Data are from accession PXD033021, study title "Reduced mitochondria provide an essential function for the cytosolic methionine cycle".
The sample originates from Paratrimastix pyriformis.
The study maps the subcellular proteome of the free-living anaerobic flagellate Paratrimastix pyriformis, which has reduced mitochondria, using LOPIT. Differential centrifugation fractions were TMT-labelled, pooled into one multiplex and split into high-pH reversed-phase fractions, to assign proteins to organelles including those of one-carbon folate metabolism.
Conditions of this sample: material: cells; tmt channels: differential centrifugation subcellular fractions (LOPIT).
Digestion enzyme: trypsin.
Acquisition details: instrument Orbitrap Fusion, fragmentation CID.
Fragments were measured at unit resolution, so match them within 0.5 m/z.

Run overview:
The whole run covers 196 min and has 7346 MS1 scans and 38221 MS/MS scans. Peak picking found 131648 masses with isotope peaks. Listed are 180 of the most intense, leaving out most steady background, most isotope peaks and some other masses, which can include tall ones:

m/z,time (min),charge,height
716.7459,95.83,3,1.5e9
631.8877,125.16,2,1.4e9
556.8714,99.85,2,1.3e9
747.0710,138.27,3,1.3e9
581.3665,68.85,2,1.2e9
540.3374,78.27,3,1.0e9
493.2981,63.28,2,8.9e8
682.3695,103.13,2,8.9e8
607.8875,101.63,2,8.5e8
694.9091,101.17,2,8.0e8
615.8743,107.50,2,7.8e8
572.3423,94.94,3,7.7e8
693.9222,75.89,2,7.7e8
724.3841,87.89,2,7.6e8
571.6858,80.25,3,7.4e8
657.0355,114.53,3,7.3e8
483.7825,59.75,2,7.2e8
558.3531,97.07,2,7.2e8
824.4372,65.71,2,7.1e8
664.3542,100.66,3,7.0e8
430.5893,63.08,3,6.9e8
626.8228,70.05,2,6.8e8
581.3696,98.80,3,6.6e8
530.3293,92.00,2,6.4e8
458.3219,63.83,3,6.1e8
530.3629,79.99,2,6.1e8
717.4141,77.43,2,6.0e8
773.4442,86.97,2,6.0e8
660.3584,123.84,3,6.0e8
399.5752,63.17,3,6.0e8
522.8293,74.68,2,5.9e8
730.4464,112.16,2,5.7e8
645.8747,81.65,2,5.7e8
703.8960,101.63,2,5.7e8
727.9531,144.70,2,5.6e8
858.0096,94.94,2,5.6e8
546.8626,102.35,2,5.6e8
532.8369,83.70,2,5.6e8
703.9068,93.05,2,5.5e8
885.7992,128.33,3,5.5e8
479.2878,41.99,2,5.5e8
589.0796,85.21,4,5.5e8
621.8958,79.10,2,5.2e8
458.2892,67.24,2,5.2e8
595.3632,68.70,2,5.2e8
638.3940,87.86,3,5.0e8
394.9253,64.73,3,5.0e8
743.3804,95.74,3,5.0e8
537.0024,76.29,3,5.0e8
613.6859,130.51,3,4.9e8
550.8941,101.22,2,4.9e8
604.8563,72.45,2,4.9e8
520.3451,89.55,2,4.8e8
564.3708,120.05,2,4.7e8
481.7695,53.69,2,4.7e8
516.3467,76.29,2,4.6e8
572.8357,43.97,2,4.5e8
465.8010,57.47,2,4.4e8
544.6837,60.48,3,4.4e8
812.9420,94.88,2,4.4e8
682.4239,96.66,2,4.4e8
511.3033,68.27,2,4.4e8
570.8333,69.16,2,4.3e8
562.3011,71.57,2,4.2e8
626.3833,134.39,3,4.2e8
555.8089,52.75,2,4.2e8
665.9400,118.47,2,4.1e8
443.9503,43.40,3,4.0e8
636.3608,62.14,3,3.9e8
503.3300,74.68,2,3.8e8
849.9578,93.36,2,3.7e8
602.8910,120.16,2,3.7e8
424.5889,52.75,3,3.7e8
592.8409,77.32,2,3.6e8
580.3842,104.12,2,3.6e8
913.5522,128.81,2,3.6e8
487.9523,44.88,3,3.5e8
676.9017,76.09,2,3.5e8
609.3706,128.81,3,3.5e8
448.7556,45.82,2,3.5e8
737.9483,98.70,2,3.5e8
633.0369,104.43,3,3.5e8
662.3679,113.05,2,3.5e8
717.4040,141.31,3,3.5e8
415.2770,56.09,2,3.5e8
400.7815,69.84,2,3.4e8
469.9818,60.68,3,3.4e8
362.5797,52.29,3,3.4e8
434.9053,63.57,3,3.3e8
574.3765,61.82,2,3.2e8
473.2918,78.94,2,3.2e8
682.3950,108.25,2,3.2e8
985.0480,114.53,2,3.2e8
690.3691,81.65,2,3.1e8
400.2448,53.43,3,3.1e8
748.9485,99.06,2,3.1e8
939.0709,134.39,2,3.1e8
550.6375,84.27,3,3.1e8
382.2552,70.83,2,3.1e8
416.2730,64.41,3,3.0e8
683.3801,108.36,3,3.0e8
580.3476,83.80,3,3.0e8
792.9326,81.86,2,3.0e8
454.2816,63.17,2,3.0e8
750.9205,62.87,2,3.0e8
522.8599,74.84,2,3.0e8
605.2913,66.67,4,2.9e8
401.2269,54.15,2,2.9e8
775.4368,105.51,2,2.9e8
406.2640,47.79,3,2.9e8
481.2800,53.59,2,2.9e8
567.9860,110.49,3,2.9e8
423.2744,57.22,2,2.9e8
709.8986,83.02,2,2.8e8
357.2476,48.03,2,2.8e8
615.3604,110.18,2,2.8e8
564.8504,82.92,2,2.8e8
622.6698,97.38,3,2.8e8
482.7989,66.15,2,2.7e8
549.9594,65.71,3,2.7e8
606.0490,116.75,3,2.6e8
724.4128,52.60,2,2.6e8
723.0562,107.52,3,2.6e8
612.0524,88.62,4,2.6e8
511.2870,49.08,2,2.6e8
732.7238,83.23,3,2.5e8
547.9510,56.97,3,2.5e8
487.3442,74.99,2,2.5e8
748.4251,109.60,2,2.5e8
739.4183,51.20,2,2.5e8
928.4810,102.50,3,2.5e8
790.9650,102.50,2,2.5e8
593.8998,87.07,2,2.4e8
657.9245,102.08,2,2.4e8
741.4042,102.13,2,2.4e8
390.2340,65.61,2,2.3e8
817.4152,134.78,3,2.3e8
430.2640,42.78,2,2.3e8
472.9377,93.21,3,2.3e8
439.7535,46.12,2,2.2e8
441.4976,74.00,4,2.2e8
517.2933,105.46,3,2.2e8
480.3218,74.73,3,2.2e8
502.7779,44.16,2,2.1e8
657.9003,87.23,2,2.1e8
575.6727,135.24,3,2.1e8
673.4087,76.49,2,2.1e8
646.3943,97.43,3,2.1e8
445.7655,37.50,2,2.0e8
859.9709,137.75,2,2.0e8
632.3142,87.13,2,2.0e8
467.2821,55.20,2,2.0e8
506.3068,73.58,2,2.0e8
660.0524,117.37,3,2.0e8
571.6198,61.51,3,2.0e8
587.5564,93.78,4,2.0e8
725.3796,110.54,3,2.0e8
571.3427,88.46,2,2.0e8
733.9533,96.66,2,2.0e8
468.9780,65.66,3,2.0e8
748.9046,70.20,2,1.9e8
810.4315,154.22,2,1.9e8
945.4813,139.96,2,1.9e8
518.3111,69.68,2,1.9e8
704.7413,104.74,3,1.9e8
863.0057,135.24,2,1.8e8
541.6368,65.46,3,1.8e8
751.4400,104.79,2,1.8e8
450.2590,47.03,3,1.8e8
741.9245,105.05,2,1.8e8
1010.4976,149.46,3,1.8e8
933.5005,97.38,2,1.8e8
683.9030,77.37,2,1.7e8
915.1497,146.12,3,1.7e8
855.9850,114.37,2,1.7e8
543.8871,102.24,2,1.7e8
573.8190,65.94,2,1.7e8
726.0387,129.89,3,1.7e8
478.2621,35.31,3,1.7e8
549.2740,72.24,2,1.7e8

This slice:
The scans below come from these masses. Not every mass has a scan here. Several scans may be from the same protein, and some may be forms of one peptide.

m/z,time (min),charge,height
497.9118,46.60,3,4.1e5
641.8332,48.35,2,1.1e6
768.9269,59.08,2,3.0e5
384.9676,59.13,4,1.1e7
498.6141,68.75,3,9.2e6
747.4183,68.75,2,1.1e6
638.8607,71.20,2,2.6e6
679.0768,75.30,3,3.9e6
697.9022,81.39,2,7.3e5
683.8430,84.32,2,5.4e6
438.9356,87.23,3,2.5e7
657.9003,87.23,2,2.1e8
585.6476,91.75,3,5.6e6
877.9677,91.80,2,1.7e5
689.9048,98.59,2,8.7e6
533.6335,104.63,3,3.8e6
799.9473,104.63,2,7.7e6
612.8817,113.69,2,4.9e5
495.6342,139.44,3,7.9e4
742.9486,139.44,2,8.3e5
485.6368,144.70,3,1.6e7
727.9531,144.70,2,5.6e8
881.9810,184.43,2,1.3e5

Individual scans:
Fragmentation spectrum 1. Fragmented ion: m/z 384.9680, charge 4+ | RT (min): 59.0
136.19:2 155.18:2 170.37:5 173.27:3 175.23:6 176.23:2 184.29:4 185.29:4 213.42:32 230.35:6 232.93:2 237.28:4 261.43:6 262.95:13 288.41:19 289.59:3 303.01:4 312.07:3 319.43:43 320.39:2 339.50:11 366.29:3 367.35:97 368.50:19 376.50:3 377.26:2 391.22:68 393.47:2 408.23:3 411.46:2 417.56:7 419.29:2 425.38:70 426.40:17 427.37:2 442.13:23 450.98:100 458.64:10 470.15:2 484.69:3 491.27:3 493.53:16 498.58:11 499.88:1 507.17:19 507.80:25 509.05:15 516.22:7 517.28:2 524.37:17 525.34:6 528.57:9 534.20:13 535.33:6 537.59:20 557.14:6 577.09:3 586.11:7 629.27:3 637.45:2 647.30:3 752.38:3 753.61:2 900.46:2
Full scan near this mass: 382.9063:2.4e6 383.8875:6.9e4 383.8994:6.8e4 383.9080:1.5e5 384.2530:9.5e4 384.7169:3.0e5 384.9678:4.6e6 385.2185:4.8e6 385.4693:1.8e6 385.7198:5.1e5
Plausible peptides: {"[+229.1629]-HPGTYDIVHIR": "almost certain, 99%"}
From: 40S ribosomal protein S4 (PAPYR_1724, A0ABQ8UVP0)
Peak assignments:
136.19 immonium Y
175.23 y1
184.29 b1²⁺
213.42 y5³⁺ or y3²⁺
261.43 b3²⁺
262.95 y4²⁺
288.41 y2
319.43 y5²⁺
367.35 b1
368.50 b1 13C
391.22 y10³⁺
393.47 b5²⁺
425.38 y3
426.40 y3 13C
442.13 b6-H2O²⁺
450.98 b6²⁺
458.64 y7²⁺
493.53 a3
498.58 b7-H2O²⁺
509.05 y8²⁺
524.37 y4
525.34 y4 13C
528.57 y9-H2O²⁺
537.59 y9²⁺
557.14 b8²⁺
586.11 y10²⁺
637.45 y5
900.46 b6

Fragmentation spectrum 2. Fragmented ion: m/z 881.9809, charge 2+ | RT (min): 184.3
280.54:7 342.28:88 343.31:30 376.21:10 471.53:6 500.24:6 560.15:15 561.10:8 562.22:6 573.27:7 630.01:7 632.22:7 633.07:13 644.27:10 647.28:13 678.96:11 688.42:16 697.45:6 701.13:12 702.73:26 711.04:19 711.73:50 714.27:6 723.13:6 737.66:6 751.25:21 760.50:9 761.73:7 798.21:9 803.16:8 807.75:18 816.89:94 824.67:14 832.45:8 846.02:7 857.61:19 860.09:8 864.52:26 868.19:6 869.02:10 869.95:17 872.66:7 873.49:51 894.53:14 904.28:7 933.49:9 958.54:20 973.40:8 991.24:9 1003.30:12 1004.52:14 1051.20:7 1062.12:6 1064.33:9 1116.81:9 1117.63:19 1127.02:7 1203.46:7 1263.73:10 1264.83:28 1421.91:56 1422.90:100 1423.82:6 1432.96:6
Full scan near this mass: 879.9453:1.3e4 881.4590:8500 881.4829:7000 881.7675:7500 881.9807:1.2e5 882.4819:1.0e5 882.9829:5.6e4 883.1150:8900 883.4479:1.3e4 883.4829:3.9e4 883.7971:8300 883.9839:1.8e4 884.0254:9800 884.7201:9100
Plausible peptides: {"[+229.1629]-TEIAEMVLM[+15.9949]GTPLL": "almost certain, 99%"}
From: Duf1000 Domain of Thioredoxin-Li 1 (PAPYR_4076, A0ABQ8UNG1)
Peak assignments:
342.28 y3
500.24 y5
573.27 b3
644.27 b4
647.28 y6
760.50 y7
904.28 b6
1003.30 b7
1116.81 b8
1263.73 b9
1421.91 b11

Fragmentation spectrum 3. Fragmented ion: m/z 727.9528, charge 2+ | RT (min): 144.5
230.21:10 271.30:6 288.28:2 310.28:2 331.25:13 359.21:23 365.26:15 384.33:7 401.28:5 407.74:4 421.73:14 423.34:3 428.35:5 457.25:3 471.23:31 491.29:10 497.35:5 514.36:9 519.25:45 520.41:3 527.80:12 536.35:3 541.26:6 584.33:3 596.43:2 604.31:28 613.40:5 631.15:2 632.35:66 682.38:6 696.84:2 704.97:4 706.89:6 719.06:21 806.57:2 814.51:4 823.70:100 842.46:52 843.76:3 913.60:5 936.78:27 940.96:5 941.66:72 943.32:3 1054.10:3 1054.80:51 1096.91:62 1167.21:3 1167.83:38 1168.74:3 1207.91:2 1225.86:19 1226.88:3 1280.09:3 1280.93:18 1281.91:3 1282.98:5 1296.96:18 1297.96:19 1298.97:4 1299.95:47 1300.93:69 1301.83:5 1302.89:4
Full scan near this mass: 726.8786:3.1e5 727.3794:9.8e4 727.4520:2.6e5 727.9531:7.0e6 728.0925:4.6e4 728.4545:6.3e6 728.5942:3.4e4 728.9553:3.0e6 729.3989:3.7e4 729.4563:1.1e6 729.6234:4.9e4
Plausible peptides: {"[+229.1629]-EC[+57.0215]LPLVLLIR": "almost certain, 99%"}
From: 40S ribosomal protein S4 (PAPYR_1724, A0ABQ8UVP0)
Peak assignments:
271.30 y2-NH3
288.28 y2
331.25 a1
359.21 b1
384.33 y3-NH3
401.28 y3
491.29 a2
514.36 y4
519.25 b2
520.41 b2 13C
596.43 y5-NH3
604.31 a3
632.35 b3
719.06 precursor-H2O²⁺
806.57 y7-NH3
814.51 a5
823.70 y7
842.46 b5
913.60 a6
936.78 y8
941.66 b6
1054.80 b7
1096.91 y9
1167.83 b8
1168.74 b8 13C
1280.93 b9
1281.91 b9 13C

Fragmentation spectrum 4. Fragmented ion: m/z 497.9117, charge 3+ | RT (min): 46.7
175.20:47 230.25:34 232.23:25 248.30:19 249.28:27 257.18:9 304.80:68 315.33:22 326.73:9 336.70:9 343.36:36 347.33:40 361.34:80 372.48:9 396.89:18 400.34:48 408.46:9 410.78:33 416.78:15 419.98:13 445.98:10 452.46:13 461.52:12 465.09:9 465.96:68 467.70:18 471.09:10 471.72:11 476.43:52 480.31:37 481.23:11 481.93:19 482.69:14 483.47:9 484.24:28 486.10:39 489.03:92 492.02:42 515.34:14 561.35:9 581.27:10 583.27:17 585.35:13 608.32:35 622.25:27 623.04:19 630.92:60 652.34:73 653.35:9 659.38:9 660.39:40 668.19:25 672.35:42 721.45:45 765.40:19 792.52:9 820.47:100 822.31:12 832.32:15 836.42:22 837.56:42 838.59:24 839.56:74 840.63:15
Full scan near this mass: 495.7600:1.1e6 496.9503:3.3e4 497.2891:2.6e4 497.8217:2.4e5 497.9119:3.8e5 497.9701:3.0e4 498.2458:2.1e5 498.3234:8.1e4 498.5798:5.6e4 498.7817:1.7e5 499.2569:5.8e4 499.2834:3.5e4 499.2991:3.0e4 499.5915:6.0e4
Plausible peptides: {"[+229.1629]-GIPYC[+57.0215]STHDGR": "almost certain, 99%"}
From: 40S ribosomal protein S4 (PAPYR_1724, A0ABQ8UVP0)
Peak assignments:
175.20 y1
232.23 y2
336.70 y6²⁺
347.33 y3
400.34 b2
410.78 b5²⁺
416.78 y7²⁺
484.24 y4
492.02 precursor-H2O³⁺
585.35 y5
630.92 b9²⁺
659.38 b10²⁺
660.39 b4
672.35 y6
820.47 b5
832.32 y7

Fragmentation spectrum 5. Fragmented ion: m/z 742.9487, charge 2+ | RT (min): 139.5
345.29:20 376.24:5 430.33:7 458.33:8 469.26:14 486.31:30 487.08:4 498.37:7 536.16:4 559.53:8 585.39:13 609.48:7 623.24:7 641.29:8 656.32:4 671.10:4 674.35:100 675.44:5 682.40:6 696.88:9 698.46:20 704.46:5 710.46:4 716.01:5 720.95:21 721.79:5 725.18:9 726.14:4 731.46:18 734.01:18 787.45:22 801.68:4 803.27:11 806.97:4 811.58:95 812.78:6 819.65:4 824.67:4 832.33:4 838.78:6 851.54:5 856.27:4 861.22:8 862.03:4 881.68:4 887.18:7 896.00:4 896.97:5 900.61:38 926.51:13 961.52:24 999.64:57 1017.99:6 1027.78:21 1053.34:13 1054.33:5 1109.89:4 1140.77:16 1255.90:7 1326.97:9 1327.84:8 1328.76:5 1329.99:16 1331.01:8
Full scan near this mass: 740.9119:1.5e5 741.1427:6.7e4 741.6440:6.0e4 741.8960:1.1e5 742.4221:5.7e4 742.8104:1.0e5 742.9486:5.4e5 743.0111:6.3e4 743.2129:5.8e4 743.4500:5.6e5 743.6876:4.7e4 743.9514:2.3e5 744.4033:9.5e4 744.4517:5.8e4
Plausible peptides: {"[+229.1629]-DITDILVPTLR": "almost certain, 99%"}
From: Duf1000 Domain of Thioredoxin-Li 1 (PAPYR_4076, A0ABQ8UNG1)
Peak assignments:
345.29 b1
430.33 a2
458.33 b2
469.26 y4-NH3
486.31 y4
559.53 b3
585.39 y5
656.32 b4-H2O
674.35 b4
675.44 b4 13C
698.46 y6
734.01 precursor-H2O²⁺
787.45 b5
811.58 y7
812.78 y7 13C
900.61 b6
926.51 y8
999.64 b7
1027.78 y9
1140.77 y10

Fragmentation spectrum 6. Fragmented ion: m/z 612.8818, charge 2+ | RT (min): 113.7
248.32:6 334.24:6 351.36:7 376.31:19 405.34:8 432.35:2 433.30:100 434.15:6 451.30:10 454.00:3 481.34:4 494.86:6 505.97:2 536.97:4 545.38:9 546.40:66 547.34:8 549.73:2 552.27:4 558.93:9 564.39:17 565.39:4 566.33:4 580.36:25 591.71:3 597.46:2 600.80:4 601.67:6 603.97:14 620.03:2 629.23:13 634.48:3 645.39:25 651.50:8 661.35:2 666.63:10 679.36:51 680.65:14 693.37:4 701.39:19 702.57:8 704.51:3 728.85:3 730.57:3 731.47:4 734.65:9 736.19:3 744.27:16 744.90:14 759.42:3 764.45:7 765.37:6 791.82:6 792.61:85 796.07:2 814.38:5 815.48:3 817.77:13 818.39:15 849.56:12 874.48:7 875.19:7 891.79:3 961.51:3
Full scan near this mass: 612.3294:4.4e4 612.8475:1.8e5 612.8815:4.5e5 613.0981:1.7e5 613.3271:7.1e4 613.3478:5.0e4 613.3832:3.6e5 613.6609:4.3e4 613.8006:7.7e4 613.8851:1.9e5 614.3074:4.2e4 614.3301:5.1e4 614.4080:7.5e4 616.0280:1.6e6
Plausible peptides: {"LGYVFVIGK[+229.1629]": "almost certain, 99%"}
From: 40S ribosomal protein S4 (PAPYR_1724, A0ABQ8UVP0)
Peak assignments:
334.24 b3
376.31 y1
433.30 y2 or b4
546.40 y3
547.34 y3 13C
580.36 b5
603.97 precursor-H2O²⁺
645.39 y4
661.35 b6-H2O
679.36 b6
792.61 y5
849.56 b8

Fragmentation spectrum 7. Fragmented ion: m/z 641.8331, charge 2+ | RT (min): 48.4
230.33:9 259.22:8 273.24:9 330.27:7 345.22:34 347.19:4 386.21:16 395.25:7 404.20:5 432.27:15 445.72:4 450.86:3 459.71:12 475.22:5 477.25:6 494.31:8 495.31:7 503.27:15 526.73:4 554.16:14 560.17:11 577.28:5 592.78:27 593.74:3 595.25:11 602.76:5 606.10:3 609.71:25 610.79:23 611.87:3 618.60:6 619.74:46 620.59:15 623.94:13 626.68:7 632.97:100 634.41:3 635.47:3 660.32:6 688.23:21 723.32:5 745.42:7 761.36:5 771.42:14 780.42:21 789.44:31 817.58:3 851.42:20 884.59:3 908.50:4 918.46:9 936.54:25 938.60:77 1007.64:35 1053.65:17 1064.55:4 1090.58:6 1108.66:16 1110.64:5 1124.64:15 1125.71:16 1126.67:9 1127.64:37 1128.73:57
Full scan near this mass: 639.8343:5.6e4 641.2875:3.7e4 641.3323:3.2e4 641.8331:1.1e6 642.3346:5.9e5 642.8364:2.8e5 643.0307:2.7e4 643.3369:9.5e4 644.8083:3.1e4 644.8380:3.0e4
Plausible peptides: {"[+229.1629]-DSAGQTFATR": "almost certain, 99%"}
From: 40S ribosomal protein S4 (PAPYR_1724, A0ABQ8UVP0)
Peak assignments:
259.22 y2-NH3
330.27 y3-NH3
345.22 b1
347.19 y3
404.20 a2
432.27 b2
475.22 a3
477.25 y4-NH3
494.31 y4
503.27 b3
577.28 y5-H2O
595.25 y5
632.97 precursor-H2O²⁺
723.32 y6
771.42 b6-H2O
780.42 y7
789.44 b6
851.42 y8
908.50 a7
918.46 b7-H2O
936.54 b7
938.60 y9
1007.64 b8
1090.58 b9-H2O
1108.66 b9

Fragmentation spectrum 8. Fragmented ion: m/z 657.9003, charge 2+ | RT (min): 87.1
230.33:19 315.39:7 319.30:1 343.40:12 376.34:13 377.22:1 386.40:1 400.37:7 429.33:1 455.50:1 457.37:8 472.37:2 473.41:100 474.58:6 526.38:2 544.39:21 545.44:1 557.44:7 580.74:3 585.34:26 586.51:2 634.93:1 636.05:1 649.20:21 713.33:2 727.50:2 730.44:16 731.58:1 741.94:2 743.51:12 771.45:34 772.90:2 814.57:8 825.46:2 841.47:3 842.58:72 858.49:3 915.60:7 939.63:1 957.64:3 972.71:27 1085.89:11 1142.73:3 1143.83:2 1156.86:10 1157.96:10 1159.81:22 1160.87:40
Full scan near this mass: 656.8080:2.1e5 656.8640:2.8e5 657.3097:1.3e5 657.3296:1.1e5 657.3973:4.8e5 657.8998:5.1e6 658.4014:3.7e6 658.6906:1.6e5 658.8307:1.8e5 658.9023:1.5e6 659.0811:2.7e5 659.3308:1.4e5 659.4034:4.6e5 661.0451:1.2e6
Plausible peptides: {"[+229.1629]-LGGQWAPK[+229.1629]": "almost certain, 99%"}
From: 40S ribosomal protein S4 (PAPYR_1724, A0ABQ8UVP0)
Peak assignments:
315.39 a1
343.40 b1
376.34 y1
377.22 y1 13C
400.37 b2
429.33 a3
457.37 b3
473.41 y2
474.58 y2 13C
526.38 y3-H2O
544.39 y3
545.44 y3 13C
557.44 a4
585.34 b4
586.51 b4 13C
649.20 precursor-H2O²⁺
730.44 y4
731.58 y4 13C
743.51 a5
771.45 b5
814.57 a6
841.47 y5-NH3
842.58 b6
858.49 y5
915.60 y6
939.63 b7
972.71 y7

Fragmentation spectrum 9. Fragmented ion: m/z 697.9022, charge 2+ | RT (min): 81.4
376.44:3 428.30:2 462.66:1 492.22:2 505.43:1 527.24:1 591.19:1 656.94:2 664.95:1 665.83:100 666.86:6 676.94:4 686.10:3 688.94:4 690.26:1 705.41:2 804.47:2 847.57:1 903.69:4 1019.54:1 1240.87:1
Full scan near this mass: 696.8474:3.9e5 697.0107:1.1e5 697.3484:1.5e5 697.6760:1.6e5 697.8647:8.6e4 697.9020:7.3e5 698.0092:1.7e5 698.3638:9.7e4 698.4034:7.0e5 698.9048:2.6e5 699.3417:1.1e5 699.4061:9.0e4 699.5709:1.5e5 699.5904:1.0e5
Plausible peptides: {"[+229.1629]-M[+15.9949]DVVSIEK[+229.1629]": "highly likely, 90%"}
From: 40S ribosomal protein S4 (PAPYR_1724, A0ABQ8UVP0)
Peak assignments:
376.44 y1
688.94 precursor-H2O²⁺
903.69 y6
1019.54 b7

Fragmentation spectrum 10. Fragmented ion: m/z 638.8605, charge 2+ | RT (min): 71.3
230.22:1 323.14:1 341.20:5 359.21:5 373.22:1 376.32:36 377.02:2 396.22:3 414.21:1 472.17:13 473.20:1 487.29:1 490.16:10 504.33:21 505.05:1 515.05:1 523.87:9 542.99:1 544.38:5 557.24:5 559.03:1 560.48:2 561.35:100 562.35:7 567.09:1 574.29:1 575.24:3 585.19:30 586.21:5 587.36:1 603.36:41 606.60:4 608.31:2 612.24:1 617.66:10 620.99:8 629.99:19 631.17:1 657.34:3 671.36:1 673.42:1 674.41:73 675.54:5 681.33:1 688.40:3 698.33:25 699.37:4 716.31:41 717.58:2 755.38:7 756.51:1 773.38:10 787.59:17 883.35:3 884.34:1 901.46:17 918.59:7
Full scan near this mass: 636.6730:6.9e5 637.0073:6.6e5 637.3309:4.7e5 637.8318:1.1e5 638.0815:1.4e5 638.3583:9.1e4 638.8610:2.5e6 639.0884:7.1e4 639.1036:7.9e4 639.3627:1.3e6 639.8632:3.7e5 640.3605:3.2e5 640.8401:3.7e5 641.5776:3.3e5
Plausible peptides: {"ETQMILGQK[+229.1629]": "almost certain, 99%"}
From: 40S ribosomal protein S4 (PAPYR_1724, A0ABQ8UVP0)
Peak assignments:
341.20 b3-H2O
376.32 y1
472.17 b4-H2O
490.16 b4
504.33 y2
523.87 y7²⁺
544.38 y3-NH3
561.35 y3
562.35 y3 13C
575.24 a5
585.19 b5-H2O
603.36 b5
629.99 precursor-H2O²⁺
657.34 y4-NH3
674.41 y4
675.54 y4 13C
688.40 a6
698.33 b6-H2O
716.31 b6
755.38 b7-H2O
756.51 b7-H2O 13C
773.38 b7
787.59 y5
883.35 b8-H2O
901.46 b8
918.59 y6

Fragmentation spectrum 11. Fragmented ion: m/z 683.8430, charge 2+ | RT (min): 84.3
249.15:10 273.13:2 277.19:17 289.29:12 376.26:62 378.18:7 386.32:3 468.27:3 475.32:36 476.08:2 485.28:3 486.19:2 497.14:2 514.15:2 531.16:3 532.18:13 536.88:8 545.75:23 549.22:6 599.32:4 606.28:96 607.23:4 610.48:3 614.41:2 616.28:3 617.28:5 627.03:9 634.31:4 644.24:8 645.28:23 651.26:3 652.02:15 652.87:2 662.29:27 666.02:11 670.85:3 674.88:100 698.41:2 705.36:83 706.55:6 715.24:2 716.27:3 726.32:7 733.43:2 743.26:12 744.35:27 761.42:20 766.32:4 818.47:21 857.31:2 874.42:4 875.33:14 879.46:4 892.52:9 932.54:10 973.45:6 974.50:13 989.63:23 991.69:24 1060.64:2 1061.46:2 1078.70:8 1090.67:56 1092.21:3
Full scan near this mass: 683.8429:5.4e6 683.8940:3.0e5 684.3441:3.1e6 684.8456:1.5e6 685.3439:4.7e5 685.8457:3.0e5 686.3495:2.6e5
Plausible peptides: {"FETGNLVMVSGGR": "almost certain, 99%"}
From: 40S ribosomal protein S4 (PAPYR_1724, A0ABQ8UVP0)
Peak assignments:
249.15 a2
277.19 b2
289.29 y3
376.26 y4
378.18 b3
475.32 y5
532.18 b5-NH3
545.75 y11²⁺
549.22 b5
606.28 y6
607.23 y6 13C
610.48 y12²⁺
645.28 b6-NH3
662.29 b6
674.88 precursor-H2O²⁺
705.36 y7
706.55 y7 13C
733.43 a7
744.35 b7-NH3
761.42 b7
818.47 y8
874.42 b8-H2O
892.52 b8
932.54 y9
973.45 b9-H2O
974.50 b9-NH3
989.63 y10
991.69 b9
1060.64 b10-H2O
1061.46 b10-NH3
1078.70 b10
1090.67 y11

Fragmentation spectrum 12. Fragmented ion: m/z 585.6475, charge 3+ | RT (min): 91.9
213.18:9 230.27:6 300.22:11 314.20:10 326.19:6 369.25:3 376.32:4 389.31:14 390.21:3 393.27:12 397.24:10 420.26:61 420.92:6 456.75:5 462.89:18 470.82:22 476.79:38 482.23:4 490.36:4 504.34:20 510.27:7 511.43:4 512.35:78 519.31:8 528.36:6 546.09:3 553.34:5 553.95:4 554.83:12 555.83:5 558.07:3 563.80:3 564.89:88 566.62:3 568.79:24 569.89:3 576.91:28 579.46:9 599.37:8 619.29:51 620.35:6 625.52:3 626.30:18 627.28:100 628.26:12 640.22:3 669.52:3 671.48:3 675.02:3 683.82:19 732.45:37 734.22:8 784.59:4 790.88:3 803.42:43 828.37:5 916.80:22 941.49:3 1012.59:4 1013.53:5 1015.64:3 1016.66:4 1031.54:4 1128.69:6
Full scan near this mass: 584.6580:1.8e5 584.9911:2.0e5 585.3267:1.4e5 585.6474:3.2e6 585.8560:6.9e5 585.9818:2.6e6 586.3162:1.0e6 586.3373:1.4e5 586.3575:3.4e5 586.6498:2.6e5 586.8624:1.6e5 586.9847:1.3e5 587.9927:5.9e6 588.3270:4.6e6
Plausible peptides: {"[+229.1629]-YPHPDIAIN[+0.9840]DTIR": "almost certain, 99%"}
From: 40S ribosomal protein S4 (PAPYR_1724, A0ABQ8UVP0)
Peak assignments:
314.20 b3²⁺
389.31 y3
390.21 y3 13C
393.27 b1
420.26 b5²⁺
476.79 b6²⁺
490.36 b2
504.34 y4
512.35 b7²⁺
564.89 y10²⁺
568.79 b8²⁺
599.37 a3
619.29 y5
620.35 y5 13C
626.30 b9²⁺
627.28 b3
628.26 b3 13C
683.82 b10²⁺
732.45 y6
790.88 b12²⁺
803.42 y7
1013.53 y9-H2O
1031.54 y9
1128.69 y10

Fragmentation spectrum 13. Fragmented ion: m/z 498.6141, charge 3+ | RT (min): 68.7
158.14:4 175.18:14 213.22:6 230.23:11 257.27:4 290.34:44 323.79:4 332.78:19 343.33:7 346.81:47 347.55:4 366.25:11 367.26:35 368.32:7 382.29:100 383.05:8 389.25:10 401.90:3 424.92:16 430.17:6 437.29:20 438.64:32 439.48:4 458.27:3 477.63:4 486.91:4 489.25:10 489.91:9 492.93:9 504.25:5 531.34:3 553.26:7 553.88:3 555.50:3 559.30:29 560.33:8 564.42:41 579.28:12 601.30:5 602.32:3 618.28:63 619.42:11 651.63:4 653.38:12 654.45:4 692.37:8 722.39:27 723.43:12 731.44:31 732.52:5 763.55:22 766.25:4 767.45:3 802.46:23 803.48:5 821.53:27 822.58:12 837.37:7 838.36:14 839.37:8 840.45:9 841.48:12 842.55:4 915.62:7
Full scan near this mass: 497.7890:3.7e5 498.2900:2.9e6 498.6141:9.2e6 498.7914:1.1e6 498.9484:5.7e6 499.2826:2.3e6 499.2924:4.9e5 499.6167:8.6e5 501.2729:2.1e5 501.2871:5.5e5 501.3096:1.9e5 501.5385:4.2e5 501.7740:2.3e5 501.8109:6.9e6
Compared with scan 12, this peptide measures about 261.10 Da lighter. The peaks in common include scan 12's y3, y4 and y10²⁺. Shifted by that mass, divided by the ion's charge: that scan's b7²⁺ to 382.29 (b5²⁺ here), b8²⁺ to 438.64 (b6²⁺ here), b10²⁺ to 553.26 (b8²⁺ here).
Plausible peptides: {"[+229.1629]-HPDIAINDTIR": "almost certain, 99%"}
From: 40S ribosomal protein S4 (PAPYR_1724, A0ABQ8UVP0)
Peak assignments:
158.14 y1-NH3
175.18 y1
290.34 b3²⁺
346.81 b4²⁺
366.25 y6²⁺
367.26 b1
368.32 b1 13C
382.29 b5²⁺
389.25 y3
401.90 y7²⁺
438.64 b6²⁺
458.27 y8²⁺
492.93 precursor-H2O³⁺
504.25 y4
553.26 b8²⁺
564.42 y10²⁺
579.28 b3
601.30 y5-NH3
618.28 y5
619.42 y5 13C
692.37 b4
731.44 y6
732.52 y6 13C
763.55 b5
802.46 y7
803.48 y7 13C
915.62 y8

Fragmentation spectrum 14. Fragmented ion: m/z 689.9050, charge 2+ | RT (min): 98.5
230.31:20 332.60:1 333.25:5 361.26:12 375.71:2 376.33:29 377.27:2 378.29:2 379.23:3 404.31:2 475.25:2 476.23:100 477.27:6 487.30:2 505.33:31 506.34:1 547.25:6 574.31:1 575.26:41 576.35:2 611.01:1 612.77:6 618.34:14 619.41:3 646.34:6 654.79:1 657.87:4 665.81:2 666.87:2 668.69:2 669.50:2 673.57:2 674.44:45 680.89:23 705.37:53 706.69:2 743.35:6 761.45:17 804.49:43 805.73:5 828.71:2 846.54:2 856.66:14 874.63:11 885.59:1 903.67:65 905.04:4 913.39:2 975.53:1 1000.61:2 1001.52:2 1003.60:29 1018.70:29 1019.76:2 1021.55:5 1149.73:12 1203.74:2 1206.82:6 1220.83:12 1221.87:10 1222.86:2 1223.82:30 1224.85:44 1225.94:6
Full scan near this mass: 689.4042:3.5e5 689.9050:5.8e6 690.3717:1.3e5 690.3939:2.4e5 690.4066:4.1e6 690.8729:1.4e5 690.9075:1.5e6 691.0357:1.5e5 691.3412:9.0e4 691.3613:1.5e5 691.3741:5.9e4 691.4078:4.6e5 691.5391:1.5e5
Relative to scan 9, the neutral mass is about 15.99 Da lighter. Shared peaks include scan 9's y1 and y6. Shifted by that mass: scan 9's b7 to 1003.60.
Plausible peptides: {"[+229.1629]-MDVVSIEK[+229.1629]": "almost certain, 99%"}
From: 40S ribosomal protein S4 (PAPYR_1724, A0ABQ8UVP0)
Peak assignments:
333.25 a1
361.26 b1
376.33 y1
377.27 y1 13C
476.23 b2
477.27 b2 13C
505.33 y2
506.34 y2 13C
547.25 a3
575.26 b3
576.35 b3 13C
618.34 y3
619.41 y3 13C
646.34 a4
674.44 b4
680.89 precursor-H2O²⁺
705.37 y4
743.35 b5-H2O
761.45 b5
804.49 y5
846.54 a6
856.66 b6-H2O
874.63 b6
903.67 y6
1000.61 y7-H2O
1003.60 b7
1018.70 y7
1019.76 y7 13C

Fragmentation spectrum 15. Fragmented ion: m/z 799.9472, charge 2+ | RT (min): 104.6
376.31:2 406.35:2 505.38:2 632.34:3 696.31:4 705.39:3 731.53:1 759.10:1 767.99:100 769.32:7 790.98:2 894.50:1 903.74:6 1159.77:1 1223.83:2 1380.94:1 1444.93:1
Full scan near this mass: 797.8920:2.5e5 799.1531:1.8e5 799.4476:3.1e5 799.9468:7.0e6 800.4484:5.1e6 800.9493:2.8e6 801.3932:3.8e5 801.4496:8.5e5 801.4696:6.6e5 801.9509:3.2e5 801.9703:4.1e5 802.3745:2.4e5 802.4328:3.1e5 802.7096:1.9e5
Compared with scan 14, the neutral mass is about 220.08 Da heavier. Recurring here: scan 14's y1, y2, y4 and y6. Moved by the same mass: scan 14's b2 to 696.31 (b4 here), b4 to 894.50 (b6 here).
Plausible peptides: {"[+229.1629]-GFM[+15.9949]DVVSIEK[+229.1629]": "highly likely, 90%"}
From: 40S ribosomal protein S4 (PAPYR_1724, A0ABQ8UVP0)
Peak assignments:
376.31 y1
406.35 a2
505.38 y2
696.31 b4
705.39 y4
790.98 precursor-H2O²⁺
894.50 b6
903.74 y6

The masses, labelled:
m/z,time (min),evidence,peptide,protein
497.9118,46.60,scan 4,[+229.1629]-GIPYC[+57.0215]STHDGR,40S ribosomal protein S4 (A0ABQ8UVP0)
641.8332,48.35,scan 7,[+229.1629]-DSAGQTFATR,40S ribosomal protein S4 (A0ABQ8UVP0)
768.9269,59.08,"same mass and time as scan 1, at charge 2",[+229.1629]-HPGTYDIVHIR,40S ribosomal protein S4 (A0ABQ8UVP0)
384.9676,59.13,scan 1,[+229.1629]-HPGTYDIVHIR,40S ribosomal protein S4 (A0ABQ8UVP0)
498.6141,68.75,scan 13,[+229.1629]-HPDIAINDTIR,40S ribosomal protein S4 (A0ABQ8UVP0)
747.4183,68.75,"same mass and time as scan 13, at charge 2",[+229.1629]-HPDIAINDTIR,40S ribosomal protein S4 (A0ABQ8UVP0)
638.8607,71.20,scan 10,ETQMILGQK[+229.1629],40S ribosomal protein S4 (A0ABQ8UVP0)
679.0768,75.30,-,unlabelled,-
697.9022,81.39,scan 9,[+229.1629]-M[+15.9949]DVVSIEK[+229.1629],40S ribosomal protein S4 (A0ABQ8UVP0)
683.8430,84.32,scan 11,FETGNLVMVSGGR,40S ribosomal protein S4 (A0ABQ8UVP0)
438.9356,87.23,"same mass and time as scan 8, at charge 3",[+229.1629]-LGGQWAPK[+229.1629],40S ribosomal protein S4 (A0ABQ8UVP0)
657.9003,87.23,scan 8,[+229.1629]-LGGQWAPK[+229.1629],40S ribosomal protein S4 (A0ABQ8UVP0)
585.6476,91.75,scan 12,[+229.1629]-YPHPDIAIN[+0.9840]DTIR,40S ribosomal protein S4 (A0ABQ8UVP0)
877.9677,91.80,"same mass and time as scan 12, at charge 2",[+229.1629]-YPHPDIAIN[+0.9840]DTIR,40S ribosomal protein S4 (A0ABQ8UVP0)
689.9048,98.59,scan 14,[+229.1629]-MDVVSIEK[+229.1629],40S ribosomal protein S4 (A0ABQ8UVP0)
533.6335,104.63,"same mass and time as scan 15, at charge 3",[+229.1629]-GFM[+15.9949]DVVSIEK[+229.1629],40S ribosomal protein S4 (A0ABQ8UVP0)
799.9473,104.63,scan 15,[+229.1629]-GFM[+15.9949]DVVSIEK[+229.1629],40S ribosomal protein S4 (A0ABQ8UVP0)
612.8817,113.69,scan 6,LGYVFVIGK[+229.1629],40S ribosomal protein S4 (A0ABQ8UVP0)
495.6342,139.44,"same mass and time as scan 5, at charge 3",[+229.1629]-DITDILVPTLR,Duf1000 Domain of Thioredoxin-Li 1 (A0ABQ8UNG1)
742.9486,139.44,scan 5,[+229.1629]-DITDILVPTLR,Duf1000 Domain of Thioredoxin-Li 1 (A0ABQ8UNG1)
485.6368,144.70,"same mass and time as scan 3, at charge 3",[+229.1629]-EC[+57.0215]LPLVLLIR,40S ribosomal protein S4 (A0ABQ8UVP0)
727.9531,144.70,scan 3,[+229.1629]-EC[+57.0215]LPLVLLIR,40S ribosomal protein S4 (A0ABQ8UVP0)
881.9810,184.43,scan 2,[+229.1629]-TEIAEMVLM[+15.9949]GTPLL,Duf1000 Domain of Thioredoxin-Li 1 (A0ABQ8UNG1)

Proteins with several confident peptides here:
- Scans 1, 3, 4, 6, 7, 8, 9, 10, 11, 12, 13, 14 and 15: 12 peptides of 40S ribosomal protein S4 (PAPYR_1724, A0ABQ8UVP0). These scans cover residues 23-30, 40-49, 60-68, 85-94, 135-145, 149-161, 175-187 and 201-230 of its 273 residues.
- Scans 2 and 5: 2 peptides of Duf1000 Domain of Thioredoxin-Li 1 (PAPYR_4076, A0ABQ8UNG1). These scans cover residues 538-548 and 907-920 of its 920 residues.